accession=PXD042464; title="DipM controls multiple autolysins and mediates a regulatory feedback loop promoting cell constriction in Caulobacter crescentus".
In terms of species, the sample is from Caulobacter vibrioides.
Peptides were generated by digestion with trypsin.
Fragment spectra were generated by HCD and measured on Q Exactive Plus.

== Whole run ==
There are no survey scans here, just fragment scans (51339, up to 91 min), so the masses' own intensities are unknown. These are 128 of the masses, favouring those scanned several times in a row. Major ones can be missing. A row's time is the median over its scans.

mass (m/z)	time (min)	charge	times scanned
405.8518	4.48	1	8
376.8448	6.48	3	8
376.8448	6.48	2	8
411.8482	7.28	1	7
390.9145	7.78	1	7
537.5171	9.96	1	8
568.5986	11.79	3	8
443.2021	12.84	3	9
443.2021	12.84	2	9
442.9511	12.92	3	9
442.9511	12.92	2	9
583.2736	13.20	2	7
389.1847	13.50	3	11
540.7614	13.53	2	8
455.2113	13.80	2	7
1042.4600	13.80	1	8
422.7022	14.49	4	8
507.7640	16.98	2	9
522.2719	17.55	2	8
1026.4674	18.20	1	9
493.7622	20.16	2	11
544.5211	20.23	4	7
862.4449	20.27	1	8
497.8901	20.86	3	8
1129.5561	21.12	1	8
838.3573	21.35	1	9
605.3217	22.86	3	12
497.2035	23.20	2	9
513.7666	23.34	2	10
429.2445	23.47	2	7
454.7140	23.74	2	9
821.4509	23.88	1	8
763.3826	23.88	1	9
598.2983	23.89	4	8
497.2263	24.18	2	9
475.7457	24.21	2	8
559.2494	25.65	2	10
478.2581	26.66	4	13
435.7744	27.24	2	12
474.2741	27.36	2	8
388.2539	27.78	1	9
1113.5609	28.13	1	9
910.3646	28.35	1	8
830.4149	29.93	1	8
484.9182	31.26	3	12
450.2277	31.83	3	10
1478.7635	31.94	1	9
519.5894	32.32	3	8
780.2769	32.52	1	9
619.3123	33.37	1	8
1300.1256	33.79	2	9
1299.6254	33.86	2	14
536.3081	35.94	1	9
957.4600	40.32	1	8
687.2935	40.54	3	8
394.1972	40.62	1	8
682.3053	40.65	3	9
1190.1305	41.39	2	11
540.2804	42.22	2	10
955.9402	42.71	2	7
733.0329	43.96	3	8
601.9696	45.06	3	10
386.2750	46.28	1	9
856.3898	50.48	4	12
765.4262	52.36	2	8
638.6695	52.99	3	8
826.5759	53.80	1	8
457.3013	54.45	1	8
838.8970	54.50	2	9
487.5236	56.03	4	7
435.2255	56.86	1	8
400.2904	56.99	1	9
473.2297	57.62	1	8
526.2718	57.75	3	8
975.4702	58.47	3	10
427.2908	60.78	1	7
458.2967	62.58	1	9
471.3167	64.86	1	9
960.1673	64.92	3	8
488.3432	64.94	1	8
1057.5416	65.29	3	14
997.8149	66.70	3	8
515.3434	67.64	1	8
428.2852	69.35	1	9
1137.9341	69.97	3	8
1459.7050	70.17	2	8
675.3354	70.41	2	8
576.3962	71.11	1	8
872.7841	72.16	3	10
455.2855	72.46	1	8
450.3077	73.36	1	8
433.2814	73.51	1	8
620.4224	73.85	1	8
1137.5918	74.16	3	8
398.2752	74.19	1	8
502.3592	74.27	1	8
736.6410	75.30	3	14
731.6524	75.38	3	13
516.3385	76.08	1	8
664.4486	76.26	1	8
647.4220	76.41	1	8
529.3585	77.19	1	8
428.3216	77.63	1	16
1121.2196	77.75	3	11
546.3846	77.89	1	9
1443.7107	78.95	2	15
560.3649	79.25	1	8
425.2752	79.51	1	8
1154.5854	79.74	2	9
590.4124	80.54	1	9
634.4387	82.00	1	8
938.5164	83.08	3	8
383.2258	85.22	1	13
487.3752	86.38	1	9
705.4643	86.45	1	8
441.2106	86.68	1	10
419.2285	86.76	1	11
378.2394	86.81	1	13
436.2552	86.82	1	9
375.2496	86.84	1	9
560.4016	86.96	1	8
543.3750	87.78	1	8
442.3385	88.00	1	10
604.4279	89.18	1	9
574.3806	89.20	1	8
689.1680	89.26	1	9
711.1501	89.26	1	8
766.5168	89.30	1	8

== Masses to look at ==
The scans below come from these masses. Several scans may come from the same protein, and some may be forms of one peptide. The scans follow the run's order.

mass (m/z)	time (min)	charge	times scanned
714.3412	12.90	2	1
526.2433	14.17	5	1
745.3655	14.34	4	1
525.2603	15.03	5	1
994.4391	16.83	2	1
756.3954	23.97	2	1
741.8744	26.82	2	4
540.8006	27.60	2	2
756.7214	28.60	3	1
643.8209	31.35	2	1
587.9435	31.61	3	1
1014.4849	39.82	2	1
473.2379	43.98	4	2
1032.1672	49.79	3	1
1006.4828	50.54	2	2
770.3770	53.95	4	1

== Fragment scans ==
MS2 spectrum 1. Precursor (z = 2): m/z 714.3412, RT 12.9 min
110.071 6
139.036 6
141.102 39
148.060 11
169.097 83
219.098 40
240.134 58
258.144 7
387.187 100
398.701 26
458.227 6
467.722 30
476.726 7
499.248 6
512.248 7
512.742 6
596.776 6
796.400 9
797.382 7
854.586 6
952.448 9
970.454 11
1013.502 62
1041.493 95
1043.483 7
Annotated peaks: 148.06 y1 +E; 219.10 y2 +A; 387.19 y4 +PA; 458.23 y5 +A; 796.40 b8; 398.70 b8^2; 970.45 b10 +SS; 1041.49 b11 +A; 952.45 b10-H2O; 476.73 b10-H2O^2; 512.25 b11-H2O^2; 512.74 b11-NH3^2; 596.78 b13-NH3^2; 1013.50 a11; 141.10 int AP-CO; 169.10 int AP; 240.13 int APA
ID: AERAPEAASSAPAAE
Probability: 90%

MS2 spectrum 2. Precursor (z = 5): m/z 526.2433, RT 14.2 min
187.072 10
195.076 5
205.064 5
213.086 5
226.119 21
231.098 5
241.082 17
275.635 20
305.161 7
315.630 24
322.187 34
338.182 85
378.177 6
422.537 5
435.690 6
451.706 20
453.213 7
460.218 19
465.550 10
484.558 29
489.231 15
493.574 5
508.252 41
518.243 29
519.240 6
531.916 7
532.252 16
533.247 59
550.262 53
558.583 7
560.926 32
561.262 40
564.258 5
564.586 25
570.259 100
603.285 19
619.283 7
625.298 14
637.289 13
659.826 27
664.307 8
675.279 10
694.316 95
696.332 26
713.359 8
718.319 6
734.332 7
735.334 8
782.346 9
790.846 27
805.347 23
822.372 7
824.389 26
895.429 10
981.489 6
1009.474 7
Annotated peaks: 322.19 y2 +FR; 226.12 y3^2 +E; 508.25 y4 +G; 637.29 y5 +E; 694.32 y6 +G; 822.37 y7 +Q; 460.22 y8^2 +P; 378.18 b6^2; 435.69 b7^2 +D; 422.54 b11^3; 465.55 b12^3 +E; 484.56 b13^3 +G; 790.85 b14^2 +E; 570.26 b15^3 +Q; 664.31 b18^3 +PQG; 305.16 y2-NH3; 619.28 y5-H2O; 805.35 y7-NH3; 451.71 y8-NH3^2; 782.35 b14-NH3^2; 187.07 int EG
ID: DDRPRDDRPAAEGEQPQGEGEFR
Probability: 99%

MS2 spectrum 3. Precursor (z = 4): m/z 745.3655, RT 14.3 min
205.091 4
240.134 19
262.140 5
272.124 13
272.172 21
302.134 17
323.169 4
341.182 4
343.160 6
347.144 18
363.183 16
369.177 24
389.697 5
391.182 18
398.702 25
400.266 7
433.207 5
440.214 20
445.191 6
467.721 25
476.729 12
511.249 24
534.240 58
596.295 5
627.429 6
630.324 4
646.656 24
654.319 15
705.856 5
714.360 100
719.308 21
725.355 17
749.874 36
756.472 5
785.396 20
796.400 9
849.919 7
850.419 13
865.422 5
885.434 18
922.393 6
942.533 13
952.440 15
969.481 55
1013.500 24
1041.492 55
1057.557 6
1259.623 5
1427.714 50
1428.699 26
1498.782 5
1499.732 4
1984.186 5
Compared with scan 1, the neutral mass is about 1550.77 Da heavier. Shared peaks include scan 1's b8, b8^2 and b11.
Annotated peaks: 272.17 y2 +PR; 400.27 y3 +K; 627.43 y5 +VK; 756.47 y6 +E; 942.53 y8 +GE; 1057.56 y9 +D; 1259.62 y11 +SD; 1427.71 y13 +PA; 714.36 y13^2; 749.87 y14^2 +A; 785.40 y15^2 +A; 849.92 y16^2 +E; 885.43 y17^2 +A; 969.48 y19^2 +PA; 646.66 y19^3; 654.32 b6; 725.36 b7 +A; 363.18 b7^2; 796.40 b8 +A; 398.70 b8^2; 1041.49 b11 +SSA; 389.70 b8-H2O^2; 865.42 b9-H2O; 433.21 b9-H2O^2; 952.44 b10-H2O; 476.73 b10-H2O^2; 596.30 b13-H2O^2; 1013.50 a11; 240.13 int APA; 272.12 int EAA; 343.16 int SSAP; 369.18 int APEA; 440.21 int PAAEA; 511.25 int PAAEAA; 850.42 y16^2 iso1
ID: AERAPEAASSAPAAEAAPASDDGEEVKKPR
Probability: 99%

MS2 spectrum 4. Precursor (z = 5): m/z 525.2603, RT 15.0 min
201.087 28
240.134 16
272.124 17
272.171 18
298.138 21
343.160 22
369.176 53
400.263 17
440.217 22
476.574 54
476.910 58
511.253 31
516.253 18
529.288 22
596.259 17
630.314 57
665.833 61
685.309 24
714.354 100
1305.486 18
Compared with scan 3, this peptide measures about 356.17 Da lighter. Recurring here: scan 3's y2, y3 and y13^2. Shifted by that mass: scan 3's b11 to 685.31 (b8 here).
Annotated peaks: 272.17 y2 +PR; 400.26 y3 +K; 529.29 y9^2; 630.31 y11^2 +SD; 665.83 y12^2 +A; 714.35 y13^2 +P; 476.57 y13^3; 298.14 b3 +APE; 369.18 b4 +A; 440.22 b5 +A; 685.31 b8 +SSA; 596.26 b7-H2O; 201.09 int EA; 240.13 int APA; 272.12 int EAA; 343.16 int SSAP; 511.25 int PAAEAA; 476.91 y13^3 iso1
ID: APEAASSAPAAEAAPASDDGEEVKKPR
Probability: 90%

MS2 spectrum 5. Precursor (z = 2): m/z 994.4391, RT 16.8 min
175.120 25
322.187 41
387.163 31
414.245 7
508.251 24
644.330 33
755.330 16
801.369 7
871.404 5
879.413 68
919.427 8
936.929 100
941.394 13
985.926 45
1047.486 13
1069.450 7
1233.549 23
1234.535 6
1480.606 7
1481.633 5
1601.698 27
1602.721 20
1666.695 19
Annotated peaks: 175.12 y1 +R; 322.19 y2 +F; 508.25 y4 +GE; 919.43 y8; 1047.49 y9 +Q; 1233.55 y11 +GE; 801.37 y15^2; 879.41 y16^2 +R; 936.93 y17^2 +D; 387.16 b3 +DDR; 755.33 b7; 941.39 b9 +GE; 1069.45 b10 +Q; 1666.70 b16; 985.93 p-NH3^2
ID: DDRPAAEGEQPQGEGEFR
Probability: 99%

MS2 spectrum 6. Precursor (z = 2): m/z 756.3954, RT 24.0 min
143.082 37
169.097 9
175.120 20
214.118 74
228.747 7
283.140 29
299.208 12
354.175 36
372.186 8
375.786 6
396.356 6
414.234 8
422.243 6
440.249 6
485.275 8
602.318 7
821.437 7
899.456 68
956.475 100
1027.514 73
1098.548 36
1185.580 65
Annotated peaks: 175.12 y1 +R; 602.32 y5; 899.46 y8 +PEA; 956.48 y9 +G; 1027.51 y10 +A; 1098.55 y11 +A; 1185.58 y12 +S; 143.08 b2 +AA; 214.12 b3 +A; 414.23 b5 +LS; 485.28 b6 +A
ID: AAALSAAGPEAQEAVR
Probability: 99%

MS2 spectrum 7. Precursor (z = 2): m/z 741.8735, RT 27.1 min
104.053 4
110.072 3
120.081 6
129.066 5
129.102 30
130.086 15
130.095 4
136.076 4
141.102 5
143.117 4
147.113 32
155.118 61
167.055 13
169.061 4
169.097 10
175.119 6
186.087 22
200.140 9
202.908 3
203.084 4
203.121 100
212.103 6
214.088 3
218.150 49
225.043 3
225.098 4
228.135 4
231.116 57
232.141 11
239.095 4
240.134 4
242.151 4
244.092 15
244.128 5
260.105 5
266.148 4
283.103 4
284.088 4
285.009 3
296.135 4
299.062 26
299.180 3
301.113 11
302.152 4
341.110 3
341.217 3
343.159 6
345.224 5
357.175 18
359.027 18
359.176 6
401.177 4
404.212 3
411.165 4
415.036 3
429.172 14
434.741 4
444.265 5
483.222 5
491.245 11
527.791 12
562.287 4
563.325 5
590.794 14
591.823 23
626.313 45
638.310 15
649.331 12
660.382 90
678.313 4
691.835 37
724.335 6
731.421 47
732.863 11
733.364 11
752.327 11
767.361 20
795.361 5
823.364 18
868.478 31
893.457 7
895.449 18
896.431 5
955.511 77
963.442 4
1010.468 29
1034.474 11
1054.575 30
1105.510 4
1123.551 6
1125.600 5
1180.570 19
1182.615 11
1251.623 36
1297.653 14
Annotated peaks: 175.12 y1 +R; 232.14 y2 +G; 345.22 y3 +L; 563.33 y5 +AF; 660.38 y6 +P; 731.42 y7 +A; 868.48 y8 +H; 434.74 y8^2; 955.51 y9 +S; 1054.58 y10 +V; 527.79 y10^2; 1125.60 y11 +A; 1182.62 y12 +G; 591.82 y12^2; 1297.65 y13 +D; 649.33 y13^2; 186.09 b2 +GQ; 301.11 b3 +D; 429.17 b5 +GA; 752.33 b8 +VSH; 823.36 b9 +A; 1251.62 b13; 626.31 b13^2; 169.06 b2-NH3; 283.10 b3-H2O; 284.09 b3-NH3; 341.11 b4-NH3; 411.17 b5-H2O; 401.18 a5; 724.34 a8; 732.86 p-H2O^2; 733.36 p-NH3^2; 129.07 int GA; 141.10 int AP-CO; 169.10 int AP; 225.10 int SH; 228.14 int GAV; 240.13 int APA; 244.09 int QD; 296.14 int SHA; 343.16 int DGAV; 110.07 imm H; 120.08 imm F
ID: GQDGAVSHAPAFLGR
Probability: 99%

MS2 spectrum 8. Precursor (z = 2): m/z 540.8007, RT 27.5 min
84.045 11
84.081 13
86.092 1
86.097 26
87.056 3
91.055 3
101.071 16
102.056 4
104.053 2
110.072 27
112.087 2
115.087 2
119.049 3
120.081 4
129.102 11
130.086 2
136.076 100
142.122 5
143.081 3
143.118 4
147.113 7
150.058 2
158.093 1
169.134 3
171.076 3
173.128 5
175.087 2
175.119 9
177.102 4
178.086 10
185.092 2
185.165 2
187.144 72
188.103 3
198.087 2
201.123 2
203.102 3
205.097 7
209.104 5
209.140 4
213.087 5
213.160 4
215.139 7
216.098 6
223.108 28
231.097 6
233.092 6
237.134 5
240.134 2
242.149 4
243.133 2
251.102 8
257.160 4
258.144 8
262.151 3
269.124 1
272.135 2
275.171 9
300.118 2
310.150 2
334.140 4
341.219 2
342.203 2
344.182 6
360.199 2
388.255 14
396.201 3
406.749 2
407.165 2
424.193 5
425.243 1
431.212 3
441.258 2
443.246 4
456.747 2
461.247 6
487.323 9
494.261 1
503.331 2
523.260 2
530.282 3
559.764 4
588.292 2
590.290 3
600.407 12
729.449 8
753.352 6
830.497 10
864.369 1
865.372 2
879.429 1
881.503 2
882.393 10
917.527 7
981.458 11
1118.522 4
Annotated peaks: 147.11 y1 +K; 275.17 y2 +Q; 388.26 y3 +L; 487.32 y4 +V; 600.41 y5 +I; 729.45 y6 +E; 830.50 y7 +T; 917.53 y8 +S; 251.10 b2 +YS; 129.10 y1-H2O; 130.09 y1-NH3; 257.16 y2-H2O; 258.14 y2-NH3; 406.75 y7-H2O^2; 233.09 b2-H2O; 334.14 b3-H2O; 223.11 a2; 341.22 int VLQ; 342.20 int EIV; 344.18 int TEI; 431.21 int STEI; 443.25 int TEIV; 84.05 imm E-H2O; 84.08 imm K-NH3; 86.10 imm L/I; 101.07 imm Q; 102.06 imm E; 136.08 imm Y
ID: YSTEIVLQK
Probability: 99%

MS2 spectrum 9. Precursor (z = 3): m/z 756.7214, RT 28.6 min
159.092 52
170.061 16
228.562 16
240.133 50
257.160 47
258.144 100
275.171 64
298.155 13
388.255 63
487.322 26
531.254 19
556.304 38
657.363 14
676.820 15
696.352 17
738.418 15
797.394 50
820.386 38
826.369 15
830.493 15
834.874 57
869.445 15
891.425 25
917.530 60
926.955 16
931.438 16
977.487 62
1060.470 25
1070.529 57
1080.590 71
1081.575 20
Against scan 8, the neutral mass is about 1187.56 Da heavier. The peaks in common include scan 8's y2, y3, y4, y7 and y8.
Annotated peaks: 275.17 y2 +QK; 388.26 y3 +L; 487.32 y4 +V; 830.49 y7 +TEI; 917.53 y8 +S; 1080.59 y9 +Y; 869.45 y15^2; 926.96 y16^2 +D; 977.49 y17^2 +T; 1070.53 y18^2 +W; 531.25 b4; 931.44 b8; 1060.47 b9 +E; 834.87 b14^2; 891.43 b15^2 +I; 257.16 y2-H2O; 258.14 y2-NH3; 298.16 b2-NH3; 826.37 b14-NH3^2; 159.09 imm W
ID: KWTDNTGQEKYSTEIVLQK
Probability: 99%

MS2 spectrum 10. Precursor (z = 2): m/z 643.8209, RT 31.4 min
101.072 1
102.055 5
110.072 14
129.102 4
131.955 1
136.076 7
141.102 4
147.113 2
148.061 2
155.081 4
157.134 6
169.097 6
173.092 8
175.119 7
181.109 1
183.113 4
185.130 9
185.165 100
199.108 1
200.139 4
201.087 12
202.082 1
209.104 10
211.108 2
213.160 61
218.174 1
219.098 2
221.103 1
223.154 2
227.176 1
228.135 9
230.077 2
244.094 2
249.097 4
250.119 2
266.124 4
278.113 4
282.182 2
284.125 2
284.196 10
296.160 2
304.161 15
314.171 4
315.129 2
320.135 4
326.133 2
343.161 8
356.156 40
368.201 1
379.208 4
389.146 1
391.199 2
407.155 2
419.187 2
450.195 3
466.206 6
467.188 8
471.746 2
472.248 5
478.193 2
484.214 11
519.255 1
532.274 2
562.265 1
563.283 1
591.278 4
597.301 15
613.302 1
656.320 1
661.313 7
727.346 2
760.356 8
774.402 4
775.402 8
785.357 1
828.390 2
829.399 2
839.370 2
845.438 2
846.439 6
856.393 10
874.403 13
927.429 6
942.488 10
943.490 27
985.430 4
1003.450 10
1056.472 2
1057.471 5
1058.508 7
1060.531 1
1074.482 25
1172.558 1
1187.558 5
Annotated peaks: 148.06 y1 +E; 219.10 y2 +A; 356.16 y3 +H; 484.21 y4 +Q; 597.30 y5 +L; 760.36 y6 +Y; 874.40 y7 +N; 1003.45 y8 +E; 1074.48 y9 +A; 1187.56 y10 +L; 213.16 b2 +VL; 284.20 b3 +A; 201.09 y2-H2O; 466.21 y4-H2O; 467.19 y4-NH3; 856.39 y7-H2O; 985.43 y8-H2O; 1056.47 y9-H2O; 185.17 a2; 157.13 int LA-CO; 181.11 int HA-CO; 185.13 int LA; 209.10 int HA; 244.09 int EN; 250.12 int NY-CO; 266.12 int QH; 278.11 int NY; 296.16 int LAE-H2O; 314.17 int LAE; 315.13 int AEN; 379.21 int LQH; 389.15 int ENY-H2O; 391.20 int NYL; 407.16 int ENY; 478.19 int AENY; 519.26 int NYLQ; 101.07 imm Q; 102.06 imm E; 110.07 imm H; 136.08 imm Y
ID: VLAENYLQHAE
Probability: 99%

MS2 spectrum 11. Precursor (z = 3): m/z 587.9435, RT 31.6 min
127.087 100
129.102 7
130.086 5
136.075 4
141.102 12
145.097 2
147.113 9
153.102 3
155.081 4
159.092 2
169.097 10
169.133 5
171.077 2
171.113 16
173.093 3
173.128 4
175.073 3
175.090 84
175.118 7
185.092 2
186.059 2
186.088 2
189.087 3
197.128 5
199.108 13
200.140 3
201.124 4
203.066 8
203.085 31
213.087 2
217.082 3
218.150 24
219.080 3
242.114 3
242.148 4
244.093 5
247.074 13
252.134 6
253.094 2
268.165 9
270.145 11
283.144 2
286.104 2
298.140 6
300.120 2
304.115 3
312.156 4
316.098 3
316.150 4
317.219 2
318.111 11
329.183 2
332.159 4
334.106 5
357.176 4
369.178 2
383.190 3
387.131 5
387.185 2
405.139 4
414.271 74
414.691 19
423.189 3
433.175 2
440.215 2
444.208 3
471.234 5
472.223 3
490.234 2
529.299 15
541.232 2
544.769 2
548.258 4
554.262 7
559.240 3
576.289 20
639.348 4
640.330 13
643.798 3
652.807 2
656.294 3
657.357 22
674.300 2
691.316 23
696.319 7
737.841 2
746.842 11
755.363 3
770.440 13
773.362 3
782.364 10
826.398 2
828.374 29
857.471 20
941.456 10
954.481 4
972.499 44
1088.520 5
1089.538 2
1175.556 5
Annotated peaks: 175.12 y1 +R; 576.29 y5; 691.32 y6 +D; 828.37 y7 +H; 414.69 y7^2; 941.46 y8 +I; 471.23 y8^2; 1088.52 y9 +F; 544.77 y9^2; 1175.56 y10 +S; 652.81 y11^2 +E; 696.32 y12^2 +S; 746.84 y13^2 +T; 782.36 y14^2 +A; 554.26 y15^3 +P; 199.11 b2 +TP; 270.15 b3 +A; 674.30 b7; 643.80 y11-H2O^2; 737.84 y13-H2O^2; 773.36 y14-H2O^2; 252.13 b3-H2O; 440.22 b5-H2O; 656.29 b7-H2O; 171.11 a2; 242.15 a3; 286.10 int SES-H2O; 304.12 int SES; 357.18 int PATS; 159.09 imm W
ID: TPATSESFIHDGSAWR
Probability: 99%

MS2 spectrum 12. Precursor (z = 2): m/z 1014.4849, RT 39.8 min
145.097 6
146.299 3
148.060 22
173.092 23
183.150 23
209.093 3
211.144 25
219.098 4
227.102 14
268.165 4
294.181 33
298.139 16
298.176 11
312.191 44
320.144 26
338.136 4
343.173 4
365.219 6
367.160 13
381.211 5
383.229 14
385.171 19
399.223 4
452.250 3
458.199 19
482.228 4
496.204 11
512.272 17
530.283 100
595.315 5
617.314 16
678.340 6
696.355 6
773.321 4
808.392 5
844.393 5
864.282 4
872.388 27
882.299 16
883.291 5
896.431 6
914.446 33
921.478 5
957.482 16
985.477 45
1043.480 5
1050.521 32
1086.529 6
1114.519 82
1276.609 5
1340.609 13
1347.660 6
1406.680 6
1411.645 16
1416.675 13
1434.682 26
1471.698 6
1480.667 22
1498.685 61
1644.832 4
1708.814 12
Annotated peaks: 148.06 y1 +E; 219.10 y2 +A; 320.14 y3 +T; 530.28 y5 +PL; 617.31 y6 +S; 914.45 y9 +PEA; 1043.48 y10 +E; 343.17 b3 +GER; 458.20 b4 +D; 773.32 b7 +PM(ox)A; 872.39 b8 +V; 985.48 b9 +I; 1114.52 b10 +E; 1340.61 b12 +PE; 1411.65 b13 +A; 1498.69 b14 +S; 1708.81 b16 +PL; 512.27 y5-H2O; 896.43 y9-H2O; 808.39 b8-CH4SO; 921.48 b9-CH4SO; 1050.52 b10-CH4SO; 1276.61 b12-CH4SO; 1347.66 b13-CH4SO; 1434.68 b14-CH4SO; 1480.67 b14-H2O; 1644.83 b16-CH4SO; 844.39 a8; 957.48 a9; 1086.53 a10; 145.10 int TA-CO; 173.09 int TA; 183.15 int PL-CO; 209.09 int EP-H2O; 211.14 int PL; 227.10 int EP; 294.18 int PLT-H2O; 298.14 int PEA; 298.18 int SPL; 312.19 int PLT; 383.23 int PLTA; 385.17 int PEAS; 399.22 int SPLT
ID: GERDPM(ox)AVIEPEASPLTAE
Probability: 95%
Alternative assignments: GERDP(ox)MAVIEPEASPLTAE (5%)
These differ only in where the modification sits.

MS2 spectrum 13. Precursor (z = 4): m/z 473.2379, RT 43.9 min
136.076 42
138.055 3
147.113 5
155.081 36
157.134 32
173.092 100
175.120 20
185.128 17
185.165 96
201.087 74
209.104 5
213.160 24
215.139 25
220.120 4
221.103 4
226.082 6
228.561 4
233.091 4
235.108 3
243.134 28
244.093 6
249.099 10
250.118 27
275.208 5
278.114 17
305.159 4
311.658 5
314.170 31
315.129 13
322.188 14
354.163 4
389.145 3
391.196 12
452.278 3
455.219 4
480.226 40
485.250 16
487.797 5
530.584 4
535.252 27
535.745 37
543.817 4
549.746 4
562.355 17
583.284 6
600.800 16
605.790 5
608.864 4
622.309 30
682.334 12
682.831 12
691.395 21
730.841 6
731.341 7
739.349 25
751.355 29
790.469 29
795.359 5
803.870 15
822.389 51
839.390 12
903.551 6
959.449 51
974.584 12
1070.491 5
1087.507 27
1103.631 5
Against scan 10, this peptide measures about 603.30 Da heavier. The peaks in common include scan 10's b2. Moved by the same mass: scan 10's y1 to 751.36 (y5 here), y2 to 822.39 (y6 here), y3 to 959.45 (y7 here), y4 to 1087.51 (y8 here).
Annotated peaks: 175.12 y1 +R; 322.19 y2 +F; 485.25 y3 +Y; 243.13 y3^2; 622.31 y4 +H; 311.66 y4^2; 751.36 y5 +E; 822.39 y6 +A; 959.45 y7 +H; 480.23 y7^2; 1087.51 y8 +Q; 600.80 y9^2 +L; 682.33 y10^2 +Y; 455.22 y10^3; 739.35 y11^2 +N; 803.87 y12^2 +E; 839.39 y13^2 +A; 213.16 b2 +VL; 305.16 y2-NH3; 1070.49 y8-NH3; 535.25 y8-H2O^2; 535.75 y8-NH3^2; 730.84 y11-NH3^2; 795.36 y12-NH3^2; 185.17 a2; 157.13 int LA-CO; 173.09 int AE-CO; 185.13 int LA; 201.09 int AE; 209.10 int HA; 226.08 int EN-H2O; 244.09 int EN; 250.12 int NY-CO; 278.11 int NY; 314.17 int LAE; 315.13 int AEN; 391.20 int NYL; 136.08 imm Y; 682.83 y10^2 iso1; 731.34 y11-NH3^2 iso1
ID: VLAENYLQHAEHYFR
Probability: 99%

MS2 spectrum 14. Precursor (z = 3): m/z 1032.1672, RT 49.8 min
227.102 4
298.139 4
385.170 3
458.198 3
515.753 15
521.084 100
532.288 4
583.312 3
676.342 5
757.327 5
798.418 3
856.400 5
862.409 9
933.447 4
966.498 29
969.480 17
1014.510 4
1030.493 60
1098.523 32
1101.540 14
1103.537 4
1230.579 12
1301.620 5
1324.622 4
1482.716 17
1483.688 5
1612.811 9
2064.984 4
Annotated peaks: 532.29 y4; 676.34 y6 +GS; 862.41 y8 +GE; 933.45 y9 +A; 1030.49 y10 +P; 515.75 y10^2; 1101.54 y11 +A; 1230.58 y12 +E; 1301.62 y13 +A; 1612.81 y16 +PLT; 458.20 b4; 757.33 b7 +PMA; 856.40 b8 +V; 969.48 b9 +I; 1098.52 b10 +E; 1324.62 b12 +PE; 1482.72 b14 +AS; 2064.98 b20; 966.50 y10-CH4SO; 227.10 int EP; 298.14 int PEA; 385.17 int PEAS; 583.31 int PLTAEA
ID: GERDPMAVIEPEASPLTAEAPAGEGSPM(ox)LR
Probability: 99%

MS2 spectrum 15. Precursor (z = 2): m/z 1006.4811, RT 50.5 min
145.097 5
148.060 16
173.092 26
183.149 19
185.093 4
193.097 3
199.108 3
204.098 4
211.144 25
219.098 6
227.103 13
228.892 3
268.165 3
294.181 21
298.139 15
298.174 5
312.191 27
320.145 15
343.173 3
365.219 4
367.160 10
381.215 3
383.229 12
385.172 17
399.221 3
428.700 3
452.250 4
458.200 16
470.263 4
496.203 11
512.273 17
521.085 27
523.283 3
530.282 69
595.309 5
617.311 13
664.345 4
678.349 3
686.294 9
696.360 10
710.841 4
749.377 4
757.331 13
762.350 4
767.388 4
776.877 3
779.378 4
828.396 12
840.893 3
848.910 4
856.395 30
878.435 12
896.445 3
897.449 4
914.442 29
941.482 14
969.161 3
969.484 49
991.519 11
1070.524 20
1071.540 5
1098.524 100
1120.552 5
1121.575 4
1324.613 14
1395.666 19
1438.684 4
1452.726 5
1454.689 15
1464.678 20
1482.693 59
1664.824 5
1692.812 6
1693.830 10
Relative to scan 12, this peptide measures about 16.01 Da lighter. The peaks in common include scan 12's b3, b4, y1, y2, y3, y5, y6 and y9. Shifted by that mass: that scan's b7 to 757.33, b8 to 856.40, b9 to 969.48, b10 to 1098.52, b12 to 1324.61.
Annotated peaks: 148.06 y1 +E; 219.10 y2 +A; 320.15 y3 +T; 530.28 y5 +PL; 617.31 y6 +S; 914.44 y9 +PEA; 343.17 b3 +GER; 458.20 b4 +D; 686.29 b6 +PM; 757.33 b7 +A; 856.40 b8 +V; 969.48 b9 +I; 1098.52 b10 +E; 1324.61 b12 +PE; 1395.67 b13 +A; 1482.69 b14 +S; 1692.81 b16 +PL; 897.45 b17^2 +T; 512.27 y5-H2O; 896.45 y9-H2O; 1464.68 b14-H2O; 941.48 a9; 1070.52 a10; 1454.69 a14; 1664.82 a16; 145.10 int TA-CO; 173.09 int TA; 183.15 int PL-CO; 185.09 int SP; 199.11 int EP-CO; 211.14 int PL; 227.10 int EP; 294.18 int PLT-H2O; 298.14 int PEA; 298.17 int SPL; 312.19 int PLT; 383.23 int PLTA; 385.17 int PEAS; 399.22 int SPLT; 595.31 int PEASPL; 1693.83 b16 iso1
ID: GERDPMAVIEPEASPLTAE
Probability: 99%

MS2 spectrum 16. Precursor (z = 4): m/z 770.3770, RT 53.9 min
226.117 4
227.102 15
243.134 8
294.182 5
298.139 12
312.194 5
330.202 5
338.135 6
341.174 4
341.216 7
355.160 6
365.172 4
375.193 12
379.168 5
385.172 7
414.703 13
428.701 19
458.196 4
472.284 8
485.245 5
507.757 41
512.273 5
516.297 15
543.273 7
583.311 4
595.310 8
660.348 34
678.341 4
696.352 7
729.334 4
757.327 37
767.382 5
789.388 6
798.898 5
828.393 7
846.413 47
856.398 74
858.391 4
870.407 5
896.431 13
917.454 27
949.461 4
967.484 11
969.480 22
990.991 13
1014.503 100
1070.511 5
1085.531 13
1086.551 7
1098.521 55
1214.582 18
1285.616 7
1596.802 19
Compared with scan 14, the neutral mass is about 16.00 Da lighter. Recurring here: that scan's b4, b7, b8, b9 and b10. Moved by the same mass: that scan's y4 to 516.30, y6 to 660.35, y8 to 846.41, y9 to 917.45, y10 to 1014.50.
Annotated peaks: 516.30 y4; 660.35 y6 +GS; 789.39 y7 +E; 846.41 y8 +G; 917.45 y9 +A; 1014.50 y10 +P; 507.76 y10^2; 1085.53 y11 +A; 543.27 y11^2; 1214.58 y12 +E; 1285.62 y13 +A; 1596.80 y16 +PLT; 798.90 y16^2; 990.99 y20^2; 458.20 b4; 757.33 b7 +PMA; 379.17 b7^2; 856.40 b8 +V; 428.70 b8^2; 969.48 b9 +I; 485.25 b9^2; 1098.52 b10 +E; 828.39 y8-H2O; 414.70 y8-H2O^2; 729.33 a7; 226.12 int PAG; 227.10 int EP; 243.13 int IE; 298.14 int PEA; 355.16 int PAGE; 385.17 int PEAS; 512.27 int PLTAE; 583.31 int PLTAEA; 595.31 int PEASPL
ID: GERDPMAVIEPEASPLTAEAPAGEGSPMLR
Probability: 99%

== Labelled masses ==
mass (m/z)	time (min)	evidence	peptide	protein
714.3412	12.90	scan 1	AERAPEAASSAPAAE	DUF4167 domain-containing protein (A0A0H3C6N5)
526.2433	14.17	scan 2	DDRPRDDRPAAEGEQPQGEGEFR	DUF4167 domain-containing protein (A0A0H3C6N5)
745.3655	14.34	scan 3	AERAPEAASSAPAAEAAPASDDGEEVKKPR	DUF4167 domain-containing protein (A0A0H3C6N5)
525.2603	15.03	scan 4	APEAASSAPAAEAAPASDDGEEVKKPR	DUF4167 domain-containing protein (A0A0H3C6N5)
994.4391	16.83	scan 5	DDRPAAEGEQPQGEGEFR	DUF4167 domain-containing protein (A0A0H3C6N5)
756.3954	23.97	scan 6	AAALSAAGPEAQEAVR	Sodium export permease protein (A0A0H3CBI4)
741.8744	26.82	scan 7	GQDGAVSHAPAFLGR	DUF4167 domain-containing protein (A0A0H3C6N5)
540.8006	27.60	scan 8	YSTEIVLQK	ssb
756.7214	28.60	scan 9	KWTDNTGQEKYSTEIVLQK	ssb
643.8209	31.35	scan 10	VLAENYLQHAE	DUF4167 domain-containing protein (A0A0H3C6N5)
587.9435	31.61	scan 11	TPATSESFIHDGSAWR	Uncharacterized protein (A0A0H3C971)
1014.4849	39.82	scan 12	GERDPM(ox)AVIEPEASPLTAE (site uncertain)	DUF4167 domain-containing protein (A0A0H3C6N5)
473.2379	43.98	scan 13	VLAENYLQHAEHYFR	DUF4167 domain-containing protein (A0A0H3C6N5)
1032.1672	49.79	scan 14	GERDPMAVIEPEASPLTAEAPAGEGSPM(ox)LR	DUF4167 domain-containing protein (A0A0H3C6N5)
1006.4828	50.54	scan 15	GERDPMAVIEPEASPLTAE	DUF4167 domain-containing protein (A0A0H3C6N5)
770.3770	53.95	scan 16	GERDPMAVIEPEASPLTAEAPAGEGSPMLR	DUF4167 domain-containing protein (A0A0H3C6N5)

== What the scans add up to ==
- Scans 1, 2, 3, 4, 5, 7, 10, 12, 13, 14, 15 and 16: 10 peptides of DUF4167 domain-containing protein (CCNA_00920, A0A0H3C6N5). These scans cover residues 67-81, 230-252, 272-316 and 318-347 of its 370 residues.
- Scans 8 and 9: 2 peptides of Single-stranded DNA-binding protein (ssb, Q9A894). These scans cover residues 88-106 of its 167 residues.